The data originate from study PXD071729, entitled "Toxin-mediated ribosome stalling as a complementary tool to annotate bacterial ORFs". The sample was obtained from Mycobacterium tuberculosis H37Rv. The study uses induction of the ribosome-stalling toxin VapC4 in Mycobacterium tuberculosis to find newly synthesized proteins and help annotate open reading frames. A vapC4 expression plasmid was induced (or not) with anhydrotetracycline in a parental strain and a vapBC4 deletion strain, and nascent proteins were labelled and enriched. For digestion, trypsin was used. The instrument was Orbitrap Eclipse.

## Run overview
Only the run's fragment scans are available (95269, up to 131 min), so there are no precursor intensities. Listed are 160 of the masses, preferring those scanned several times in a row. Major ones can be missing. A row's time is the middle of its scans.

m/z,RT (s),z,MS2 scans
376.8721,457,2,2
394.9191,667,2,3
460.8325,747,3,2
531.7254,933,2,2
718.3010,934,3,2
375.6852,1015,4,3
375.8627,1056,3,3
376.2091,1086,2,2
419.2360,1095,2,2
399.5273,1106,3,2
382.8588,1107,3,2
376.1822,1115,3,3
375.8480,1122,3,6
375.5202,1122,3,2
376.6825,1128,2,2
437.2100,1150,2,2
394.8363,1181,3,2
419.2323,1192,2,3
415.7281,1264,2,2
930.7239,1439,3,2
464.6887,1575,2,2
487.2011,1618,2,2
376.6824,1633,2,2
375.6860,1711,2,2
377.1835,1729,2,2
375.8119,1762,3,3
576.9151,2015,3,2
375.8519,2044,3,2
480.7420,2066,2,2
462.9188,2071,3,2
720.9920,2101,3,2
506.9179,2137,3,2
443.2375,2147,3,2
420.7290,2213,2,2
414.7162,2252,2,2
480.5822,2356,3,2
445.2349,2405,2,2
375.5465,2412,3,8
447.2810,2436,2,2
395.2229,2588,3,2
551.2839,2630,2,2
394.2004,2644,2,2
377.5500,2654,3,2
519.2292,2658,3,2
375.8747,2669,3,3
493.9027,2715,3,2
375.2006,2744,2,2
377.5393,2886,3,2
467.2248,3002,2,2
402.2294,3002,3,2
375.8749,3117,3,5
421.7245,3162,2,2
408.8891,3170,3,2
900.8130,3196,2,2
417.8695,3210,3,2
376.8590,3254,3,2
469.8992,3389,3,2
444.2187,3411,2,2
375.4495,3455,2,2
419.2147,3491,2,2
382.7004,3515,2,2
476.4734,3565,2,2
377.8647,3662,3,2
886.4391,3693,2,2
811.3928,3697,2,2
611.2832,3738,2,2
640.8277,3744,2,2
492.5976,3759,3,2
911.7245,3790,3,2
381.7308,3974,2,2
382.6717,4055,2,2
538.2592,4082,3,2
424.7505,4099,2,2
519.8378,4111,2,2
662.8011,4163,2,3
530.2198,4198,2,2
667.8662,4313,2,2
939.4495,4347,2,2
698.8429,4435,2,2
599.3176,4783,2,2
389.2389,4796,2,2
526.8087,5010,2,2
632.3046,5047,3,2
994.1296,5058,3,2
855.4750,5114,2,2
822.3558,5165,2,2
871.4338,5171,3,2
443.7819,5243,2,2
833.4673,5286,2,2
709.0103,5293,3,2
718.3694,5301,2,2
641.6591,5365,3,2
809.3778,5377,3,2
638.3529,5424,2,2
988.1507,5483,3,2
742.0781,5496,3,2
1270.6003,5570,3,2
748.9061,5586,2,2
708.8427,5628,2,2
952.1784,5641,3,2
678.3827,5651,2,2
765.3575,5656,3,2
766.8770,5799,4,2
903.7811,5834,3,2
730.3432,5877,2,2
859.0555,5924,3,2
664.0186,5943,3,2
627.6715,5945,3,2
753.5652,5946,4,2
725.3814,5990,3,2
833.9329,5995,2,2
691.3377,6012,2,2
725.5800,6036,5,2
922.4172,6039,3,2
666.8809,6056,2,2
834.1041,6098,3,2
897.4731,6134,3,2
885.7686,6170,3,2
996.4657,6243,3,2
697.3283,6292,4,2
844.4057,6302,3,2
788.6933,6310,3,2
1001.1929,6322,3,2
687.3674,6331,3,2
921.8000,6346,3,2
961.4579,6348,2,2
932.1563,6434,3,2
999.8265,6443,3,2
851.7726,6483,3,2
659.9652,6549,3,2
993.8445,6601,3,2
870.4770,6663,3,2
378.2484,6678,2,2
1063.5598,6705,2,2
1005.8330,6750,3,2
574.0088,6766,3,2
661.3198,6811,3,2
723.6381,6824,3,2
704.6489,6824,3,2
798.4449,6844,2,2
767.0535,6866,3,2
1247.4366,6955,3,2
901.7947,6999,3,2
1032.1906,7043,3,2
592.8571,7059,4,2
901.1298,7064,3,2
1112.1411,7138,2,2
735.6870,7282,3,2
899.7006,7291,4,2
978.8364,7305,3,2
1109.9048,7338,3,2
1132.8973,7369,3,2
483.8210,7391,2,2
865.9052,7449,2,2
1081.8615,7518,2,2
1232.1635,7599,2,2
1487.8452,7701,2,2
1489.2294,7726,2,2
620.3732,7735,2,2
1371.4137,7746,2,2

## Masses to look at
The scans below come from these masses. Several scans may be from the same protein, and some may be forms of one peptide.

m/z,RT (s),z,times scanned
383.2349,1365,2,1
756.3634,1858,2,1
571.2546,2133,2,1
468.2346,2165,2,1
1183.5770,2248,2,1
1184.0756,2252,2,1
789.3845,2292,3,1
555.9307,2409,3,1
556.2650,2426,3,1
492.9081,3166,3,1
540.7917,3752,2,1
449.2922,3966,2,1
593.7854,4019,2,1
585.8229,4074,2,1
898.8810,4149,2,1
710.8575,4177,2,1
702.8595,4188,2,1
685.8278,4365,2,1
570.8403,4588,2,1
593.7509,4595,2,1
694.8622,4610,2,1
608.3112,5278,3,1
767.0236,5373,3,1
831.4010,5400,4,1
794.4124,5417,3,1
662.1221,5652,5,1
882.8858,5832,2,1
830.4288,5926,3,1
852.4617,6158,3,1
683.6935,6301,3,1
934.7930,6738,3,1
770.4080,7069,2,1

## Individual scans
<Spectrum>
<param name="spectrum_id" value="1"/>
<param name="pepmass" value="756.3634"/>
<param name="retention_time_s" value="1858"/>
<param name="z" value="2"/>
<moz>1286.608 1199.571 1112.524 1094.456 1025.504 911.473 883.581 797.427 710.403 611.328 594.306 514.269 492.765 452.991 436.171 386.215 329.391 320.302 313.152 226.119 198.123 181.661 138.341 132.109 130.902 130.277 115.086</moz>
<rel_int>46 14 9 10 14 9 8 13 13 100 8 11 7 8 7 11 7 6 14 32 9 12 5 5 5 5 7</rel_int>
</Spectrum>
Potential peptides: {"PQSSSNNSVPGAPNR": "99%"}
Protein: DNA-directed RNA polymerase subunit beta (rpoB, P9WGY9)
Peaks accounted for: a2 = 198.123, b2 = 226.119, b3 = 313.152, y3 = 386.215, y5 = 514.269, y6-17 = 594.306, y6 = 611.328, y7 = 710.403, y8 = 797.427, y9 = 911.473, y10 = 1025.504, y11 = 1112.524, y12 = 1199.571, y13 = 1286.608

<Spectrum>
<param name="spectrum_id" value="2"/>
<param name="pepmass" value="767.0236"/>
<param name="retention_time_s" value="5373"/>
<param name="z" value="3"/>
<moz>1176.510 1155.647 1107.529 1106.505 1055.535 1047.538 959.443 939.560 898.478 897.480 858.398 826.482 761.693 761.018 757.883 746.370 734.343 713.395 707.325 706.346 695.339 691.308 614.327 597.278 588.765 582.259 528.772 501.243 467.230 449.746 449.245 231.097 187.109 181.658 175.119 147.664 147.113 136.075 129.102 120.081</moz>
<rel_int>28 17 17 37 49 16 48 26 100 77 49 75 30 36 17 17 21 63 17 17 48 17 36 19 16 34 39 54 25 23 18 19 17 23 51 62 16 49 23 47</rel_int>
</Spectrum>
Potential peptides: {"QC(cam)VNLHPDGTAFTYIDYER": "90%"}
Protein: Long-chain-fatty-acid--AMP ligase FadD23 (fadD23, P9WQ47)
Peaks accounted for: F immonium = 120.081, Y immonium = 136.075, y1 = 175.119, y3 = 467.230, y4 = 582.259, b11-17^2+ = 588.765, b11^2+ = 597.278, y5 = 695.339, b6-18 = 734.343, p-18^3+ = 761.018, y6 = 858.398, y7 = 959.443, y8 = 1106.505, b11-17 = 1176.510

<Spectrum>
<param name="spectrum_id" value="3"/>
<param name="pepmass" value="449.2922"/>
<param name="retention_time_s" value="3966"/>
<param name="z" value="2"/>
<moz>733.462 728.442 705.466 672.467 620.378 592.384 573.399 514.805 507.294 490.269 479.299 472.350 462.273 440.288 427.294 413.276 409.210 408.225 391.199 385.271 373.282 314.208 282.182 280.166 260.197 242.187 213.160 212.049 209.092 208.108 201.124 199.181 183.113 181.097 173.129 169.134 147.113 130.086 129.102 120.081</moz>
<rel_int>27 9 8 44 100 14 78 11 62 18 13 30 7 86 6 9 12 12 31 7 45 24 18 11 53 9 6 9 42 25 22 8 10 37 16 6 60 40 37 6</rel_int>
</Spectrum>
Potential peptides: {"QPVTVLLK": "99%"}
Protein: DNA-directed RNA polymerase subunit beta (rpoB, P9WGY9)
Peaks accounted for: y1-18 = 129.102, y1-17 = 130.086, y1 = 147.113, internal VT-28 = 173.129, internal VT-18 = 183.113, internal VT = 201.124, b2-18 = 208.108, b2-17 = 209.092, internal VL = 213.160, y2-18 = 242.187, y2 = 260.197, internal TVL = 314.208, y3 = 373.282, b4-18 = 408.225, b4-17 = 409.210, internal VTVL = 413.276, internal TVLL = 427.294, p-18^2+ = 440.288, y4 = 472.350, b5-18 = 507.294, y5 = 573.399, b6-18 = 620.378, y6 = 672.467, b7-18 = 733.462

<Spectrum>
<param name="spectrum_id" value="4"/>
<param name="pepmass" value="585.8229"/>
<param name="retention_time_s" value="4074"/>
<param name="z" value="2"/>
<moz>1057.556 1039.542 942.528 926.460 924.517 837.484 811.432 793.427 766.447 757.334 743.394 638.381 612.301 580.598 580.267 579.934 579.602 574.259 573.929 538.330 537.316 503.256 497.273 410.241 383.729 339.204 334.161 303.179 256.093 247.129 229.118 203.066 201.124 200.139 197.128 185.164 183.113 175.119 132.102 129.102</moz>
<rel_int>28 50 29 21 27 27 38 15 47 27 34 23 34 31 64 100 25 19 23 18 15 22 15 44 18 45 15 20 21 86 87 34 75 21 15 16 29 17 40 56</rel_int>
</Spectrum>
Potential peptides: {"LDAKPLQASDL": "99%"}
Protein: Long-chain-fatty-acid--AMP ligase FadD23 (fadD23, P9WQ47)
Peaks accounted for: y1 = 132.102, internal AK = 200.139, a2 = 201.124, internal SD = 203.066, b2 = 229.118, y2 = 247.129, y3 = 334.161, internal PLQ = 339.204, b7^2+ = 383.729, b4-18 = 410.241, internal PLQAS = 497.273, internal PLQASD = 612.301, y7 = 743.394, b7 = 766.447, b8 = 837.484, b9 = 924.517, y9 = 942.528, b10 = 1039.542, y10 = 1057.556

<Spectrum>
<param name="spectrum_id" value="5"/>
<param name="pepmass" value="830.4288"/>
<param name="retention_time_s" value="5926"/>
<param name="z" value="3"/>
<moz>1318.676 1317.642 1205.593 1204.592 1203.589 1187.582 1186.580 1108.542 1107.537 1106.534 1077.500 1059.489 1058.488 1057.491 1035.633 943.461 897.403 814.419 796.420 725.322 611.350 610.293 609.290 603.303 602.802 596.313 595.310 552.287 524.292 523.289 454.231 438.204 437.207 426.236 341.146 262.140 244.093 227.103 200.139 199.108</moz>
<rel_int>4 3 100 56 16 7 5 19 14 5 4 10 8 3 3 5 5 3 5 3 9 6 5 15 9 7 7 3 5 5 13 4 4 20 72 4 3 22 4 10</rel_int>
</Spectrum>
Potential peptides: {"PAYGLAEATVYVATSQAGQPPEIR": "35%"}
Protein: Long-chain-fatty-acid--AMP ligase FadD23 (fadD23, P9WQ47), if the peptide is right
Peaks accounted for: y5 = 611.350, y7 = 796.420, y23-18^2+ = 1187.582

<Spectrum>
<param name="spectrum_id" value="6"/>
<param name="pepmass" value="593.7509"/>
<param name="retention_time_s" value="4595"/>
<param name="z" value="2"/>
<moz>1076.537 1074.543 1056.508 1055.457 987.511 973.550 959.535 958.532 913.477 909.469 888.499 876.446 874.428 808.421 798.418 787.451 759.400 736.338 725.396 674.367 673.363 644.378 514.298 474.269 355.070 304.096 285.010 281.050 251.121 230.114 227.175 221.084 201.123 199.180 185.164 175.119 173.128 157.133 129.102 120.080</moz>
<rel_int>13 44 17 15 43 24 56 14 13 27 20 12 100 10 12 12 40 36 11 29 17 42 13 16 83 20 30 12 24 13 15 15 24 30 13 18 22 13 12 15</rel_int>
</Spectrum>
Potential peptides: {"MGDFPMMTEK": "70%"}
Protein: DNA-directed RNA polymerase subunit beta (rpoB, P9WGY9), if the peptide is right
Peaks accounted for: F immonium = 120.080, y1-18 = 129.102, b3 = 304.096, y6 = 736.338, y9 = 1055.457

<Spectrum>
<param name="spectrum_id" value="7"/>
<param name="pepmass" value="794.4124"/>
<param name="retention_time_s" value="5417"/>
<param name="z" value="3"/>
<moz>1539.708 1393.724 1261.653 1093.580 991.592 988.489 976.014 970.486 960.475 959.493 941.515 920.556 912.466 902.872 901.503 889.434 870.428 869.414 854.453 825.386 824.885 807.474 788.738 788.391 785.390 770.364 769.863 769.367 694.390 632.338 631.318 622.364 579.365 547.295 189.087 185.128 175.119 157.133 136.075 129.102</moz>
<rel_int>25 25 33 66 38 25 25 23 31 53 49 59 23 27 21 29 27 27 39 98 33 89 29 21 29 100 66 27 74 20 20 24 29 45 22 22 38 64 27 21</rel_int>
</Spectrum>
Potential peptides: {"STLEKDNTVGTDEALLDIYRK": "99%"}
Protein: DNA-directed RNA polymerase subunit beta (rpoB, P9WGY9)
Peaks accounted for: y1-18 = 129.102, Y immonium = 136.075, internal AL-28 = 157.133, internal AL = 185.128, b2 = 189.087, y4 = 579.365, y5 = 694.390, b7-18 = 770.364, b7 = 788.391, p-17^3+ = 788.738, y6 = 807.474, y15^2+ = 854.453, b8 = 889.434, y7 = 920.556, b9-18 = 970.486, y17^2+ = 976.014, b9 = 988.489, y8 = 991.592, y12 = 1393.724

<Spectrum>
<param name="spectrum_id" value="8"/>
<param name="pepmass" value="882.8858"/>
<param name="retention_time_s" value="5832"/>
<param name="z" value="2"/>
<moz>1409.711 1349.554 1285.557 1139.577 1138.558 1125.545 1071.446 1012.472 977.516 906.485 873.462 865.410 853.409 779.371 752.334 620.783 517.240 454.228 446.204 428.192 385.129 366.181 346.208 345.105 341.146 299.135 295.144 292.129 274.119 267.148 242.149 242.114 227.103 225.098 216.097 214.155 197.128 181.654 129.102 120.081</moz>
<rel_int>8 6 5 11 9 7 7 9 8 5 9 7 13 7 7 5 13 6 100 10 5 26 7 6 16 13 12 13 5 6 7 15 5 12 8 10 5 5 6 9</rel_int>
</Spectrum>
Potential peptides: {"SQTVFMGDFPMM(ox)TEK": "50%", "SQTVFMGDFPM(ox)MTEK": "40%"}
Localization is not certain.
Protein: DNA-directed RNA polymerase subunit beta (rpoB, P9WGY9)
Peaks accounted for, taking the likeliest candidate: F immonium = 120.081, y1-18 = 129.102, b2 = 216.097, b3-18 = 299.135, y6 = 752.334, y9 = 1071.446, y11-64 = 1285.557, y11 = 1349.554

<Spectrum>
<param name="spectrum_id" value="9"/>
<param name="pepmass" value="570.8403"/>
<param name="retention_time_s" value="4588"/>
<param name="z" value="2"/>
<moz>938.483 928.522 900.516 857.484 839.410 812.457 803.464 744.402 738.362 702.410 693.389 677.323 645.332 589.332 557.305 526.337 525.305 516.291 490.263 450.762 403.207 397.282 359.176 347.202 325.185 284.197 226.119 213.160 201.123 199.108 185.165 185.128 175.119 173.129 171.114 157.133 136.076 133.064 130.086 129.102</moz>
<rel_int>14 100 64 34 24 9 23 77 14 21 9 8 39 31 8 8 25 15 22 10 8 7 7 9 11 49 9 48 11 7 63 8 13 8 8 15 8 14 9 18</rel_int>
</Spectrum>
Potential peptides: {"LVAIVELNNR": "99%"}
Protein: Long-chain-fatty-acid--AMP ligase FadD23 (fadD23, P9WQ47)
Peaks accounted for: internal AI-28 = 157.133, internal VA = 171.114, y1 = 175.119, internal AI = 185.128, a2 = 185.165, b2 = 213.160, b3 = 284.197, b4 = 397.282, y3 = 403.207, y4 = 516.291, y5 = 645.332, y6 = 744.402, y7 = 857.484, y8 = 928.522

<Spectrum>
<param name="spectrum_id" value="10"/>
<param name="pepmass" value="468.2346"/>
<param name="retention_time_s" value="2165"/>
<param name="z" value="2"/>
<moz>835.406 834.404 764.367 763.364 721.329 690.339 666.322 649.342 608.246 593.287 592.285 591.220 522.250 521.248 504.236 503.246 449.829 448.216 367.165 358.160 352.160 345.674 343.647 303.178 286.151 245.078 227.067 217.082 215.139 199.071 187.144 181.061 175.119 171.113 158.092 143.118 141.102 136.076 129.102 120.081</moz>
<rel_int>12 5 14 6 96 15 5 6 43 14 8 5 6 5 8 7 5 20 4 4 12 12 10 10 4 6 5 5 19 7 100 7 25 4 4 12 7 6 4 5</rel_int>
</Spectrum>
Potential peptides: {"TILC(cam)GSER": "99%"}
Protein: Long-chain-fatty-acid--AMP ligase FadD23 (fadD23, P9WQ47)
Peaks accounted for: y1-17 = 158.092, y1 = 175.119, a2 = 187.144, internal SE-18 = 199.071, b2 = 215.139, internal SE = 217.082, y2-18 = 286.151, y6-18^2+ = 352.160, y4 = 448.216, y5-17 = 591.220, y5 = 608.246, y6 = 721.329

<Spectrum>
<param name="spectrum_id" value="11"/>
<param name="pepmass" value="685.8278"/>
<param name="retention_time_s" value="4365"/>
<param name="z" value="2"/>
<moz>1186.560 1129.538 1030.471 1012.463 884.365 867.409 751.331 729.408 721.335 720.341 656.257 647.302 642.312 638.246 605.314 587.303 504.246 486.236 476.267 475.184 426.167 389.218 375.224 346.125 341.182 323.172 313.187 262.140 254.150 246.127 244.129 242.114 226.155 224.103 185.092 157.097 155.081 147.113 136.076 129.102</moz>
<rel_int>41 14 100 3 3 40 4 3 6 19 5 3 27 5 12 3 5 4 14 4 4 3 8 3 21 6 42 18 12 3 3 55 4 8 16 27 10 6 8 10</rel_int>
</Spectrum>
Potential peptides: {"SPGVYFDETIDK": "99%"}
Protein: DNA-directed RNA polymerase subunit beta (rpoB, P9WGY9)
Peaks accounted for: y1-18 = 129.102, Y immonium = 136.076, y1 = 147.113, internal PG = 155.081, a2 = 157.097, b2 = 185.092, b3-18 = 224.103, b3 = 242.114, y2-18 = 244.129, internal PGV = 254.150, y2 = 262.140, a4 = 313.187, b4-18 = 323.172, b4 = 341.182, internal DET = 346.125, y3 = 375.224, internal YFD = 426.167, y4 = 476.267, b5-18 = 486.236, b5 = 504.246, y5-18 = 587.303, y5 = 605.314, y11^2+ = 642.312, y6 = 720.341, y7 = 867.409, y8-18 = 1012.463, y8 = 1030.471, y9 = 1129.538, y10 = 1186.560

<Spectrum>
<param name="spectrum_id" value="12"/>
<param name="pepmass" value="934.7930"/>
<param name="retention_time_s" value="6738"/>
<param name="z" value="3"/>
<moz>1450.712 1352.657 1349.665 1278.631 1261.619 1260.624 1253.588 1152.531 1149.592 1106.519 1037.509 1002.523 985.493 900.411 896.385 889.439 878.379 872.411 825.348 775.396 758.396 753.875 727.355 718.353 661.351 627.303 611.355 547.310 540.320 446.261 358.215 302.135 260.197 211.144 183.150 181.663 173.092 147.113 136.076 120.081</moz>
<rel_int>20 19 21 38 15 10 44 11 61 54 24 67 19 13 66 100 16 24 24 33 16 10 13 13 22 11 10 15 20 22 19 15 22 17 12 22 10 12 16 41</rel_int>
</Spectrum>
Potential peptides: {"DKDMTYAAPLFVTAEFINNNTGEIK": "99%"}
Protein: DNA-directed RNA polymerase subunit beta (rpoB, P9WGY9)
Peaks accounted for: F immonium = 120.081, Y immonium = 136.076, y1 = 147.113, internal TA = 173.092, internal PL-28 = 183.150, internal PL = 211.144, y2 = 260.197, internal TAE = 302.135, internal PLF = 358.215, y4 = 446.261, y5 = 547.310, b11^2+ = 627.303, y6 = 661.351, b13-18^2+ = 718.353, b13^2+ = 727.355, b14-18^2+ = 753.875, y7 = 775.396, b7 = 825.348, y8-17 = 872.411, b8-18 = 878.379, y8 = 889.439, b8 = 896.385, y9-17 = 985.493, y9 = 1002.523, b10 = 1106.519, y10 = 1149.592, b11 = 1253.588, y11-18 = 1260.624, y11-18 isotope = 1261.619, y11 = 1278.631, y12 = 1349.665, b12 = 1352.657, y13 = 1450.712

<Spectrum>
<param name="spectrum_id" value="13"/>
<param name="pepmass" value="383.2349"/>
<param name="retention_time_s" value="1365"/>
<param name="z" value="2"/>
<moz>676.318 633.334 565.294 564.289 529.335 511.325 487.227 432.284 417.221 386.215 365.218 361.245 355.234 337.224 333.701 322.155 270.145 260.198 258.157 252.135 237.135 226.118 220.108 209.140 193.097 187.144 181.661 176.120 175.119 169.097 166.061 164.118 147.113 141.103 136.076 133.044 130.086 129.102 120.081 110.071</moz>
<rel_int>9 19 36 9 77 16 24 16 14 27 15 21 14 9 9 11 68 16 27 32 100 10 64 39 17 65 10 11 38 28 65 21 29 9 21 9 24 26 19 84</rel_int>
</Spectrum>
Potential peptides: {"VHPATLK": "99%"}
Protein: Long-chain-fatty-acid--AMP ligase FadD23 (fadD23, P9WQ47)
Peaks accounted for: H immonium = 110.071, y1-18 = 129.102, y1-17 = 130.086, y1 = 147.113, a2 = 209.140, b2 = 237.135, internal PAT-18 = 252.135, y2 = 260.198, internal PAT = 270.145, y6^2+ = 333.701, y3 = 361.245, y4 = 432.284, y5-18 = 511.325, y5 = 529.335

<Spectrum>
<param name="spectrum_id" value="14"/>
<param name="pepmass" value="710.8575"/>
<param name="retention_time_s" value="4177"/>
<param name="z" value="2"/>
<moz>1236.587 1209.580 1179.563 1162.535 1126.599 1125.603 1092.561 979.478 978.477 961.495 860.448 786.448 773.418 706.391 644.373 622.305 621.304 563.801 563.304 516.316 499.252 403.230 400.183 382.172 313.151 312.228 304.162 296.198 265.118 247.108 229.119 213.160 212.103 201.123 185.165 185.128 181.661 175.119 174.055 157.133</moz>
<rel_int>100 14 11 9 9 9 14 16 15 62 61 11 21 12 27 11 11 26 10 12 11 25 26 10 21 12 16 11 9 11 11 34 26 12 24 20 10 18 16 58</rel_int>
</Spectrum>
Potential peptides: {"ALGW(diox)TSEQIVER": "90%"}
Protein: DNA-directed RNA polymerase subunit beta (rpoB, P9WGY9)
Peaks accounted for: a2 = 157.133, y1 = 175.119, b2 = 185.128, internal IV-28 = 185.165, internal VE-28 = 201.123, internal IV = 213.160, internal VE = 229.119, y2 = 304.162, y3 = 403.230, y4 = 516.316, y5 = 644.373, y6 = 773.418, y7 = 860.448, y8 = 961.495, y9-17 = 1162.535, y9 = 1179.563, y10 = 1236.587

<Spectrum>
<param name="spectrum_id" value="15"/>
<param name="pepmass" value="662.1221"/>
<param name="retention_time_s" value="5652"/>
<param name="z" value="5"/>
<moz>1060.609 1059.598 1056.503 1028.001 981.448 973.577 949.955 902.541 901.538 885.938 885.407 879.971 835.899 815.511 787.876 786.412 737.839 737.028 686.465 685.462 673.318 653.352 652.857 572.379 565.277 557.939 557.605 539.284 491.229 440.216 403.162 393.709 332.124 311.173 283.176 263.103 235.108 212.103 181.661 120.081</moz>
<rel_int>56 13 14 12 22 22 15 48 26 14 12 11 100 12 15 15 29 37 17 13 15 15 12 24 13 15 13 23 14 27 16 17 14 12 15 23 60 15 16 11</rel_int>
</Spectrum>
Potential peptides: {"LHEGQTTMTVPGGVEVPVETDDIDHFGNRR": "90%"}
Protein: DNA-directed RNA polymerase subunit beta (rpoB, P9WGY9)
Peaks accounted for: F immonium = 120.081, internal PGG = 212.103, internal VPGG = 311.173, y6^2+ = 393.709, internal PGGVE = 440.216, b9-18^2+ = 491.229, internal PGGVEV = 539.284, y14^3+ = 557.605, y14^3+ isotope = 557.939, b5 = 565.277, y11^2+ = 673.318, y20^3+ = 737.028, y12^2+ = 737.839, y6 = 786.412, y14^2+ = 835.899, y16^2+ = 949.955, b9-18 = 981.448, y18^2+ = 1028.001, y19^2+ = 1056.503

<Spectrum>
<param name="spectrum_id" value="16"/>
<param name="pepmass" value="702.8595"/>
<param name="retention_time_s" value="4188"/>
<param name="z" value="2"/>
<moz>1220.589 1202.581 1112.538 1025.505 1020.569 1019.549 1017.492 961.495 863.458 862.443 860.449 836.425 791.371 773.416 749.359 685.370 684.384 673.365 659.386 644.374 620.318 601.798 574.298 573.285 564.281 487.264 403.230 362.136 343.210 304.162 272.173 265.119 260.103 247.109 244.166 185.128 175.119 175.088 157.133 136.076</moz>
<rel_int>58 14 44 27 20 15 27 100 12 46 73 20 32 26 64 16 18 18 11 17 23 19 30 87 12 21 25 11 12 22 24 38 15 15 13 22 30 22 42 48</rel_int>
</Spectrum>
Compared with scan 14, this peptide measures about 16.00 Da lighter. Recurring here: scan 14's b2, y1, y2, y3, y5, y6, y7 and y8. Shifted by that mass: scan 14's y10 to 1220.589.
Potential peptides: {"ALGW(ox)TSEQIVER": "70%"}
Protein: DNA-directed RNA polymerase subunit beta (rpoB, P9WGY9), if the peptide is right
Peaks accounted for: a2 = 157.133, y1 = 175.119, b2 = 185.128, internal GW(ox) = 260.103, y2 = 304.162, y3 = 403.230, y9-18^2+ = 573.285, y10-18^2+ = 601.798, y5 = 644.374, y6 = 773.416, y7 = 860.449, y8 = 961.495, y10-18 = 1202.581, y10 = 1220.589

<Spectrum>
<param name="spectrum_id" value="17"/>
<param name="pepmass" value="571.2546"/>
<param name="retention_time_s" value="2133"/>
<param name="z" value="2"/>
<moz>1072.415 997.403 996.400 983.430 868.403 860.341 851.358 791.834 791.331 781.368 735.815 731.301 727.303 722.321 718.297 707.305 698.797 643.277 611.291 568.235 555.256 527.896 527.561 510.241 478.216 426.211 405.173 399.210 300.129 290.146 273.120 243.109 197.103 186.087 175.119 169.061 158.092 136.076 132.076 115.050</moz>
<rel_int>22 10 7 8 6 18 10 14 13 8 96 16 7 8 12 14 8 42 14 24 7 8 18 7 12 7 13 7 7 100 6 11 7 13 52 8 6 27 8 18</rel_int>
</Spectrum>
Potential peptides: {"TGDSGFVSEDK": "90%"}
Protein: Long-chain-fatty-acid--AMP ligase FadD23 (fadD23, P9WQ47)
Peaks accounted for: y4 = 478.216, y7 = 781.368, y8 = 868.403, y9 = 983.430
Apparently also in the isolation window: GGQGQGRPDEYYDDR (3+, m/z 571.58): b2 = 115.050, y1 = 175.119, b3 = 243.109, y2 = 290.146, b4 = 300.129, y3 = 405.173, y4 = 568.235, y5 = 731.301, y6 = 860.341, y8 = 1072.415

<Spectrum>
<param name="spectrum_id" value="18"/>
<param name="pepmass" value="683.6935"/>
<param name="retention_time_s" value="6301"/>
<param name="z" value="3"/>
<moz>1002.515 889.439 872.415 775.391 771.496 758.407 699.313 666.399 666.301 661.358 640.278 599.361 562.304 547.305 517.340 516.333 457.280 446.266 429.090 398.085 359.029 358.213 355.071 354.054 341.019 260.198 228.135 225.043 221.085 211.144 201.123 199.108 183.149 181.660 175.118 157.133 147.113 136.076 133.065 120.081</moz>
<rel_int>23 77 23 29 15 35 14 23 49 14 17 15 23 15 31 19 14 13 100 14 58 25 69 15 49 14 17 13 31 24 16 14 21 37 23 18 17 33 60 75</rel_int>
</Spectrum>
Against scan 12, the neutral mass is about 753.30 Da lighter. Recurring here: scan 12's y1, y2, y4, y5, y6, y7, y8 and y9. Moved by the same mass: scan 12's b12 to 599.361 (b6 here).
Potential peptides: {"AAPLFVTAEFINNNTGEIK": "99%"}
Protein: DNA-directed RNA polymerase subunit beta (rpoB, P9WGY9)
Peaks accounted for: F immonium = 120.081, y1 = 147.113, y2 = 260.198, internal PLF = 358.213, y4 = 446.266, internal PLFV = 457.280, y5 = 547.305, b6 = 599.361, y6 = 661.358, y7 = 775.391, y8-17 = 872.415, y8 = 889.439, y9 = 1002.515

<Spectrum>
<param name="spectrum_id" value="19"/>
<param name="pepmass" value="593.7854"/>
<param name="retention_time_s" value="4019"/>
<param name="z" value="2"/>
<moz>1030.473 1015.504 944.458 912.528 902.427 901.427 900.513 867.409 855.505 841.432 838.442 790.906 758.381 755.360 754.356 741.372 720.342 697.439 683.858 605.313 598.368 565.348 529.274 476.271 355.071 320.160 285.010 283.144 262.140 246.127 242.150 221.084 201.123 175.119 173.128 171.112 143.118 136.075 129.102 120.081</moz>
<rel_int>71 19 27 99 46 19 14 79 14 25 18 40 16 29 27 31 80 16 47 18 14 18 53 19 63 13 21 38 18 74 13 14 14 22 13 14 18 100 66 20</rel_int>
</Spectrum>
Compared with scan 11, the neutral mass is about 184.08 Da lighter. Recurring here: scan 11's y2, y4, y5, y6, y7 and y8. Moved by the same mass: scan 11's b5 to 320.160 (b3 here).
Potential peptides: {"GVYFDETIDK": "99%"}
Protein: DNA-directed RNA polymerase subunit beta (rpoB, P9WGY9)
Peaks accounted for: F immonium = 120.081, a2 = 129.102, Y immonium = 136.075, y2 = 262.140, b3 = 320.160, y4 = 476.271, y5 = 605.313, y6 = 720.342, y7 = 867.409, y8 = 1030.473

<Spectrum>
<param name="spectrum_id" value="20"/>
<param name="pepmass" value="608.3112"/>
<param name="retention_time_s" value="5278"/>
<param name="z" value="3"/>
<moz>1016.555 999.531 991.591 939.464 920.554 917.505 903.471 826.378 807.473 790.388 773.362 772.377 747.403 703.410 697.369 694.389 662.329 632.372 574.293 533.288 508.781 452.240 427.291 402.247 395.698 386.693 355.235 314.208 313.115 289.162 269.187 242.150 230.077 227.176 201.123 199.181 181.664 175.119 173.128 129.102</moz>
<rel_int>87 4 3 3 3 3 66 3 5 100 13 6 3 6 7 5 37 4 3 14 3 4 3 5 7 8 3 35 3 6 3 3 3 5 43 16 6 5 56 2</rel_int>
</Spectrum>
Compared with scan 7, this peptide measures about 558.30 Da lighter. Shared peaks include that scan's y5, y6, y7 and y8.
Potential peptides: {"DNTVGTDEALLDIYRK": "90%"}
Protein: DNA-directed RNA polymerase subunit beta (rpoB, P9WGY9)
Peaks accounted for: y1-18 = 129.102, b2 = 230.077, b3-18 = 313.115, y5 = 694.389, y12^2+ = 697.369, y6 = 807.473, y7 = 920.554, y8 = 991.591
Apparently also in the isolation window: TVLIQEMINR (2+, m/z 608.84): y1 = 175.119, b2 = 201.123, y2 = 289.162, b3 = 314.208, y3 = 402.247, b4 = 427.291, y4 = 533.288, y5 = 662.329, y6 = 790.388, y7 = 903.471, y8 = 1016.555

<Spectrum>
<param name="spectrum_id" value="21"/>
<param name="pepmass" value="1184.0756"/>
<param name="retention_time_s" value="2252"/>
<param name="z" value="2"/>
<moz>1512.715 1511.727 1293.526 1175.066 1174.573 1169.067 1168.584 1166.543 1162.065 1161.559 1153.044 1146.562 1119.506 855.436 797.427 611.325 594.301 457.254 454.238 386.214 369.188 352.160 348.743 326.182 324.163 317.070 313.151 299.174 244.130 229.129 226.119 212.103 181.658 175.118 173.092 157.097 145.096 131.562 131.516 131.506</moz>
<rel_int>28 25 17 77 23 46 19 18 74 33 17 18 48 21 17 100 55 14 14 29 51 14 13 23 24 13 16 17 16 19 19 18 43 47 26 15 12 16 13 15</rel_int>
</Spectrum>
Potential peptides: {"TAASPSPSRPQSSSNNSVPGAPNR as its M+1 isotope": "90%"}
Protein: DNA-directed RNA polymerase subunit beta (rpoB, P9WGY9)
Peaks accounted for: a2 = 145.096, b2 = 173.092, y1 = 175.118, internal PN = 212.103, b3-18 = 226.119, b3 = 244.130, b4-18 = 313.151, y3-17 = 369.188, y3 = 386.214, y4 = 457.254, y6-17 = 594.301, y6 = 611.325, y8 = 797.427, b9 = 855.436, p-18^2+ = 1174.573, p-17^2+ = 1175.066, y15 = 1511.727

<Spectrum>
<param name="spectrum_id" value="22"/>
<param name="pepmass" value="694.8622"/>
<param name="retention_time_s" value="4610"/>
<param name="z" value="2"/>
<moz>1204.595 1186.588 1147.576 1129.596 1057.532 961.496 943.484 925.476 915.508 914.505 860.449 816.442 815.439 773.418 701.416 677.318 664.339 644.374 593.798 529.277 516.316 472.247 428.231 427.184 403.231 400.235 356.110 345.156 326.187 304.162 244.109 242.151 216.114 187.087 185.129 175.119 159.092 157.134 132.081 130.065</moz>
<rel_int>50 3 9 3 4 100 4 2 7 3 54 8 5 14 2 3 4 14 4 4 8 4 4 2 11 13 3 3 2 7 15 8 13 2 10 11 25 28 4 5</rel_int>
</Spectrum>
Relative to scan 14, the neutral mass is about 31.99 Da lighter. The peaks in common include that scan's y1, y2, y3, y4, y5, y6, y7 and y8. Shifted by that mass: that scan's y9 to 1147.576, y10 to 1204.595.
Potential peptides: {"ALGWTSEQIVER": "99%"}
Protein: DNA-directed RNA polymerase subunit beta (rpoB, P9WGY9)
Peaks accounted for: a2 = 157.134, W immonium = 159.092, y1 = 175.119, b2 = 185.129, internal GW-28 = 216.114, b3 = 242.151, internal GW = 244.109, y2 = 304.162, internal GWT = 345.156, a4 = 400.235, y3 = 403.231, b4 = 428.231, y8-18^2+ = 472.247, y4 = 516.316, b5 = 529.277, y10-18^2+ = 593.798, y5 = 644.374, y6 = 773.418, y7 = 860.449, y8-18 = 943.484, y8 = 961.496, y9 = 1147.576, y10-18 = 1186.588, y10 = 1204.595

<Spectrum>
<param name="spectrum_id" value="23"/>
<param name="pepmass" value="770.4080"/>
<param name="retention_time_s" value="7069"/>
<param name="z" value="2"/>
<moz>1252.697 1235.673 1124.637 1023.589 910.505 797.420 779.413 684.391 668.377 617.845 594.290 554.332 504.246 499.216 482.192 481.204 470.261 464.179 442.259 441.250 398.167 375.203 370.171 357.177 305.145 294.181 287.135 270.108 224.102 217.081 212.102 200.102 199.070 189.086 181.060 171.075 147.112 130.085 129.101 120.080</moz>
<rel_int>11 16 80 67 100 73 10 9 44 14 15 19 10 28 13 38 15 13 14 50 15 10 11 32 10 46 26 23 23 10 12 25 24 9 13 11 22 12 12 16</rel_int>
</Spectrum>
Potential peptides: {"ESAQTLLENLFFK": "99%"}
Protein: DNA-directed RNA polymerase subunit beta (rpoB, P9WGY9)
Peaks accounted for: F immonium = 120.080, y1-18 = 129.101, y1-17 = 130.085, y1 = 147.112, a2 = 189.086, b2-18 = 199.070, internal AQ = 200.102, b2 = 217.081, b3-18 = 270.108, internal SAQ = 287.135, y2 = 294.181, internal LEN = 357.177, internal NLF = 375.203, b4-18 = 398.167, y3 = 441.250, internal LLEN = 470.261, b5-18 = 499.216, internal ENLF = 504.246, y4 = 554.332, y10-18^2+ = 617.845, y5 = 668.377, y6-18 = 779.413, y6 = 797.420, y7 = 910.505, y8 = 1023.589, y9 = 1124.637, y10-17 = 1235.673, y10 = 1252.697

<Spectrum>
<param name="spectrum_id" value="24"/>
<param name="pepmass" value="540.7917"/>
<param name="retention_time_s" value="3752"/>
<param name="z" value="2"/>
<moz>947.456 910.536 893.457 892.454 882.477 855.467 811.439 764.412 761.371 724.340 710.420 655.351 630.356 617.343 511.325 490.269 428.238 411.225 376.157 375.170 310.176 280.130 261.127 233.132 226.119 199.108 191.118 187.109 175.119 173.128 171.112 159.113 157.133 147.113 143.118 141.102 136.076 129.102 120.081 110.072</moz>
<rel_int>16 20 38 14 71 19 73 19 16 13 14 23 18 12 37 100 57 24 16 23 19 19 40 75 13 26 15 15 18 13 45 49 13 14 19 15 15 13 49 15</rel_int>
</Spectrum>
Potential peptides: {"TPAGVMITYK": "99%"}
Protein: Long-chain-fatty-acid--AMP ligase FadD23 (fadD23, P9WQ47)
Peaks accounted for: y1-18 = 129.102, Y immonium = 136.076, y1 = 147.113, a2 = 171.112, b2 = 199.108, internal PAG = 226.119, y2 = 310.176, y3 = 411.225, y9^2+ = 490.269, y5 = 655.351, y7 = 811.439, y8 = 882.477

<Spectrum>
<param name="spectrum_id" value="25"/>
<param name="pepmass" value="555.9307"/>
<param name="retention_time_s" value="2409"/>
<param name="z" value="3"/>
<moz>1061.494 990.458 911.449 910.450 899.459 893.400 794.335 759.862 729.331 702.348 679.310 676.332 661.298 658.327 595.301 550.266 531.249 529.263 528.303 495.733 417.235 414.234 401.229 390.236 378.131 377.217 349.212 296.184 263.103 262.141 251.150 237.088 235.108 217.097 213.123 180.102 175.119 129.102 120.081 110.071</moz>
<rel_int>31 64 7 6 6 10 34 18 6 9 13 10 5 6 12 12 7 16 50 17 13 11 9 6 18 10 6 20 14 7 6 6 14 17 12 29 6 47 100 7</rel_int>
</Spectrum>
Potential peptides: {"FDDVKAPVDEC(cam)KDK": "99%"}
Protein: DNA-directed RNA polymerase subunit beta (rpoB, P9WGY9)
Peaks accounted for: F immonium = 120.081, y1-18 = 129.102, a2 = 235.108, y2 = 262.141, b2 = 263.103, b3 = 378.131, y3 = 390.236, internal DVKA = 414.234, y8^2+ = 495.733, y9^2+ = 531.249, y4 = 550.266, y10^2+ = 595.301, b6-18 = 658.327, y5-18 = 661.298, b6 = 676.332, y5 = 679.310, y12^2+ = 702.348, y13^2+ = 759.862, y6 = 794.335, y7 = 893.400, y8 = 990.458, y9 = 1061.494

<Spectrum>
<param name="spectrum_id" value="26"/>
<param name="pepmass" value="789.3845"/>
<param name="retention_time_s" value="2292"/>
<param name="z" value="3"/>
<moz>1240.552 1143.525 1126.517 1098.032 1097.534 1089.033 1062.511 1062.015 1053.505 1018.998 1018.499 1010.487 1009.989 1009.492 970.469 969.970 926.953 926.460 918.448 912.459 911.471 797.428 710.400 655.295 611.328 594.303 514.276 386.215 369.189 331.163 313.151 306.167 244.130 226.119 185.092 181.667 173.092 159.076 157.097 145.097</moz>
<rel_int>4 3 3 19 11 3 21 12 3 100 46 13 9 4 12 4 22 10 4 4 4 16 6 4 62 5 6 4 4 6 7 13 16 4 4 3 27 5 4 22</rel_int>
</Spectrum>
Compared with scan 1, the neutral mass is about 854.42 Da heavier. Recurring here: scan 1's y3, y5, y6, y7, y8 and y9.
Potential peptides: {"TAASPSPSRPQSSSNNSVPGAPNR": "90%"}
Protein: DNA-directed RNA polymerase subunit beta (rpoB, P9WGY9)
Peaks accounted for: a2 = 145.097, internal SP-28 = 157.097, internal AS = 159.076, b2 = 173.092, internal SP = 185.092, b3-18 = 226.119, b3 = 244.130, y6^2+ = 306.167, b4-18 = 313.151, b4 = 331.163, y3-17 = 369.189, y3 = 386.215, y5 = 514.276, y6-17 = 594.303, y6 = 611.328, y7 = 710.400, y8 = 797.428, y9 = 911.471, y18^2+ = 926.460, b19^2+ = 926.953, y19^2+ = 969.970, y20-18^2+ = 1009.492, y20-17^2+ = 1009.989, y20-17^2+ isotope = 1010.487, y20^2+ = 1018.499, y20^2+ isotope = 1018.998, y21-17^2+ = 1053.505, y21^2+ = 1062.015, y21^2+ isotope = 1062.511, y22^2+ = 1097.534, y22^2+ isotope = 1098.032

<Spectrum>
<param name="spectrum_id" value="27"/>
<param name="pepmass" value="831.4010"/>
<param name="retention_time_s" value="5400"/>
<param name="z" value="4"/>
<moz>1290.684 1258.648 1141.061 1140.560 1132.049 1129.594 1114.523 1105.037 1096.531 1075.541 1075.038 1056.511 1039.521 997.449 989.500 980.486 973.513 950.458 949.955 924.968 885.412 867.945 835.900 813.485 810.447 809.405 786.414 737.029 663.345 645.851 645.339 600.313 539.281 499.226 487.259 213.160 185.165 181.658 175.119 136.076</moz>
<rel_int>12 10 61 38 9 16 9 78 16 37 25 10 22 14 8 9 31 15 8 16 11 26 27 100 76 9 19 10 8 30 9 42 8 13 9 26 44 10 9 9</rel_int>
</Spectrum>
Relative to scan 15, the neutral mass is about 16.00 Da heavier. Shared peaks include that scan's y6, y14^2+, y16^2+, y19^2+ and y20^3+.
Potential peptides: {"LHEGQTTM(ox)TVPGGVEVPVETDDIDHFGNRR": "90%"}
Protein: DNA-directed RNA polymerase subunit beta (rpoB, P9WGY9)
Peaks accounted for: y1 = 175.119, b9-18^2+ = 499.226, internal PGGVEV = 539.281, y20^3+ = 737.029, y6 = 786.414, y14^2+ = 835.900, b18^2+ = 924.968, y16^2+ = 949.955, y16^2+ isotope = 950.458, b19-18^2+ = 980.486, b9-18 = 997.449, y19^2+ = 1056.511, y20^2+ = 1105.037, b10 = 1114.523

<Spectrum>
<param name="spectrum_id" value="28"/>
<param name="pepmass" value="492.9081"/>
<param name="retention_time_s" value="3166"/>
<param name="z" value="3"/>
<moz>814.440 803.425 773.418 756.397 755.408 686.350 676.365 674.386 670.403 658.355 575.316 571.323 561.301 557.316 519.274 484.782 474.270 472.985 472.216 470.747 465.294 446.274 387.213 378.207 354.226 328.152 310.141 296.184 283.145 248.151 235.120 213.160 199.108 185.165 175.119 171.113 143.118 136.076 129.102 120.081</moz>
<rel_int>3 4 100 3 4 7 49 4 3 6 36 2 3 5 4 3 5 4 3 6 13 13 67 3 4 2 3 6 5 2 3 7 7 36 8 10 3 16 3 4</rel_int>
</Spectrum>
Potential peptides: {"YFEPHELSAGQAK": "90%"}
Protein: Long-chain-fatty-acid--AMP ligase FadD23 (fadD23, P9WQ47)
Peaks accounted for: F immonium = 120.081, y1-18 = 129.102, Y immonium = 136.076, a2 = 283.145, y9^2+ = 470.747, y5 = 474.270, y10^2+ = 519.274, y6 = 561.301, y7 = 674.386, y8 = 803.425

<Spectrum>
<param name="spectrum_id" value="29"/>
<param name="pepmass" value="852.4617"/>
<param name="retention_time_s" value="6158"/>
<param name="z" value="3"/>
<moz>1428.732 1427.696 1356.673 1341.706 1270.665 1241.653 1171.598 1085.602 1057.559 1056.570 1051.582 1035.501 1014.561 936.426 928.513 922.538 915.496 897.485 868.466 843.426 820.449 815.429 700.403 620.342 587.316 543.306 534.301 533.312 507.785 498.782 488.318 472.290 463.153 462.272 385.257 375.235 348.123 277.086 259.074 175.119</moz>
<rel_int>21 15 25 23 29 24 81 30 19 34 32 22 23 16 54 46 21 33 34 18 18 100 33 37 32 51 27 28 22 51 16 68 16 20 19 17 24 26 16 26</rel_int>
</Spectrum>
Potential peptides: {"VTPPPGIASPPTVAVDQLDLDSPIR": "98%"}
Protein: Long-chain-fatty-acid--AMP ligase FadD23 (fadD23, P9WQ47)
Peaks accounted for: y1 = 175.119, y3 = 385.257, internal PPPGI = 462.272, y4 = 472.290, internal PPPGIA = 533.312, y5 = 587.316, y6 = 700.403, y7 = 815.429, b9 = 820.449, y16^2+ = 868.466, y8 = 928.513, b11 = 1014.561, y9 = 1056.570, y10 = 1171.598, y11 = 1270.665, y12 = 1341.706

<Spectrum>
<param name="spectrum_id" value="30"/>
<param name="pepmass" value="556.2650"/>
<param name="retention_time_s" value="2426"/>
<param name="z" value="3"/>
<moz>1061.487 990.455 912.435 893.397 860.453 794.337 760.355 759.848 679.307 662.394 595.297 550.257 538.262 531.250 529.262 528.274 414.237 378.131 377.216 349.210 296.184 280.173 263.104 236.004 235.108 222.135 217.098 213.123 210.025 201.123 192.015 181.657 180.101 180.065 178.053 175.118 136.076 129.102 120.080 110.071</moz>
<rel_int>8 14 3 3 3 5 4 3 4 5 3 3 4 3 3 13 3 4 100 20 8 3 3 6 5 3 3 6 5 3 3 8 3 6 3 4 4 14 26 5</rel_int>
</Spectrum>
Potential peptides: {"FDDVKAPVDEC(cam)KDK as its M+1 isotope": "99%"}
Protein: DNA-directed RNA polymerase subunit beta (rpoB, P9WGY9)
Peaks accounted for: F immonium = 120.080, y1-18 = 129.102, a2 = 235.108, b2 = 263.104, b3 = 378.131, internal DVKA = 414.237, y9^2+ = 531.250, y4 = 550.257, y10^2+ = 595.297, y5 = 679.307, y13^2+ = 759.848, b13^2+ = 760.355, y6 = 794.337, y7 = 893.397, y8 = 990.455, y9 = 1061.487

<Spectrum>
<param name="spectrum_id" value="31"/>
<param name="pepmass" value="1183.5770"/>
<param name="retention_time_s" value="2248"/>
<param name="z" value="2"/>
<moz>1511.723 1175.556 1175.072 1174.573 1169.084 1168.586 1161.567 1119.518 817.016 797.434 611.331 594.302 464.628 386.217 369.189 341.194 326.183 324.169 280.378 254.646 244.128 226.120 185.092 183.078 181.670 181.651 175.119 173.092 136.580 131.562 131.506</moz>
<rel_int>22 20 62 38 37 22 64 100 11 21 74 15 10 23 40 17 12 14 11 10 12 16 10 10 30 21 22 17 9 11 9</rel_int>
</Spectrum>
The same neutral mass as scan 26, in a different charge state. Recurring here: scan 26's b2, b3, y3, y6 and y8.
Potential peptides: {"TAASPSPSRPQSSSNNSVPGAPNR": "90%"}
Protein: DNA-directed RNA polymerase subunit beta (rpoB, P9WGY9)
Peaks accounted for: b2 = 173.092, y1 = 175.119, internal SP = 185.092, b3-18 = 226.120, b3 = 244.128, internal PSR = 341.194, y3-17 = 369.189, y3 = 386.217, y6-17 = 594.302, y6 = 611.331, y8 = 797.434, p-18^2+ = 1174.573, p-17^2+ = 1175.072, y15 = 1511.723

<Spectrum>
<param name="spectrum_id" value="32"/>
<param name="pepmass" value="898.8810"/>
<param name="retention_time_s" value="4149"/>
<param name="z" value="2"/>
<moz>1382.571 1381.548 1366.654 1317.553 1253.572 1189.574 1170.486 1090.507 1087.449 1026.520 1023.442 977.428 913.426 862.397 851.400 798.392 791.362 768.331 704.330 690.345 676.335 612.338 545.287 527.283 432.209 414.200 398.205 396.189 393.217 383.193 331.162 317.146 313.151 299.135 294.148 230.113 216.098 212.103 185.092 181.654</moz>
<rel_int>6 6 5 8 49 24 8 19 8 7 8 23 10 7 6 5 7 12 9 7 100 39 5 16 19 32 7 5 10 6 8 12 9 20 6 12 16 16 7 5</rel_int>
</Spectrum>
Potential peptides: {"SQTVFM(ox)GDFPMM(diox)TEK": "20%", "SQTVFM(ox)GDFPM(diox)MTEK": "15%"}
Localization is not certain.
Protein: DNA-directed RNA polymerase subunit beta (rpoB, P9WGY9), if the peptide is right
Peaks accounted for, taking the likeliest candidate: b2 = 216.098, b3-18 = 299.135, b3 = 317.146, b4-18 = 398.205, y6 = 768.331, y9 = 1087.449, y10-64 = 1170.486, y11-64 = 1317.553, y11 = 1381.548

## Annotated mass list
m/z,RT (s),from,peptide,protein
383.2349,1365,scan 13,VHPATLK,fadD23
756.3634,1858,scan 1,PQSSSNNSVPGAPNR,rpoB
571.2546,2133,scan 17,TGDSGFVSEDK,fadD23
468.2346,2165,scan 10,TILC(cam)GSER,fadD23
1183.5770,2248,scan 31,TAASPSPSRPQSSSNNSVPGAPNR,rpoB
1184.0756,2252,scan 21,TAASPSPSRPQSSSNNSVPGAPNR as its M+1 isotope,rpoB
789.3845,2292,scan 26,TAASPSPSRPQSSSNNSVPGAPNR,rpoB
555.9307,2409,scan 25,FDDVKAPVDEC(cam)KDK,rpoB
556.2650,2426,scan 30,FDDVKAPVDEC(cam)KDK as its M+1 isotope,rpoB
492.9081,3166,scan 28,YFEPHELSAGQAK,fadD23
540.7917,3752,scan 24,TPAGVMITYK,fadD23
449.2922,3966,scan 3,QPVTVLLK,rpoB
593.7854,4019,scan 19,GVYFDETIDK,rpoB
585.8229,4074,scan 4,LDAKPLQASDL,fadD23
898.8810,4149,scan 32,SQTVFM(ox)GDFPMM(diox)TEK (only a guess),"rpoB, if the peptide is right"
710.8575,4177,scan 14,ALGW(diox)TSEQIVER,rpoB
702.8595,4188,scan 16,ALGW(ox)TSEQIVER (uncertain),"rpoB, if the peptide is right"
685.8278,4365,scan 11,SPGVYFDETIDK,rpoB
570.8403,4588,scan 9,LVAIVELNNR,fadD23
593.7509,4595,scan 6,MGDFPMMTEK (uncertain),"rpoB, if the peptide is right"
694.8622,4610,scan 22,ALGWTSEQIVER,rpoB
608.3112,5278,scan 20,DNTVGTDEALLDIYRK,rpoB
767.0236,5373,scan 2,QC(cam)VNLHPDGTAFTYIDYER,fadD23
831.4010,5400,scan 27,LHEGQTTM(ox)TVPGGVEVPVETDDIDHFGNRR,rpoB
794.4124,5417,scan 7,STLEKDNTVGTDEALLDIYRK,rpoB
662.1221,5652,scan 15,LHEGQTTMTVPGGVEVPVETDDIDHFGNRR,rpoB
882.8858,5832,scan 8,SQTVFMGDFPMM(ox)TEK (site uncertain),rpoB
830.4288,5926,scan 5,PAYGLAEATVYVATSQAGQPPEIR (only a guess),"fadD23, if the peptide is right"
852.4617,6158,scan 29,VTPPPGIASPPTVAVDQLDLDSPIR,fadD23
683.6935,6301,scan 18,AAPLFVTAEFINNNTGEIK,rpoB
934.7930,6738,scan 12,DKDMTYAAPLFVTAEFINNNTGEIK,rpoB
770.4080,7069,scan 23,ESAQTLLENLFFK,rpoB

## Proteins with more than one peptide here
- Scans 1, 3, 7, 8, 11, 12, 14, 15, 18, 19, 20, 21, 22, 23, 25, 26, 27, 30 and 31: 14 peptides of DNA-directed RNA polymerase subunit beta (rpoB, P9WGY9). These scans cover residues 15-38, 112-163, 182-193, 232-251, 260-280, 290-302 and 348-377 of its 1178 residues. Scans 6, 16 and 32 may belong here too.
- Scans 2, 4, 9, 10, 13, 17, 24, 28 and 29: 9 peptides of Long-chain-fatty-acid--AMP ligase FadD23 (fadD23, P9WQ47). These scans cover residues 12-30, 130-154, 177-186, 295-309, 351-363, 444-454, 502-511 and 574-584 of its 584 residues. Scan 5 may belong here too.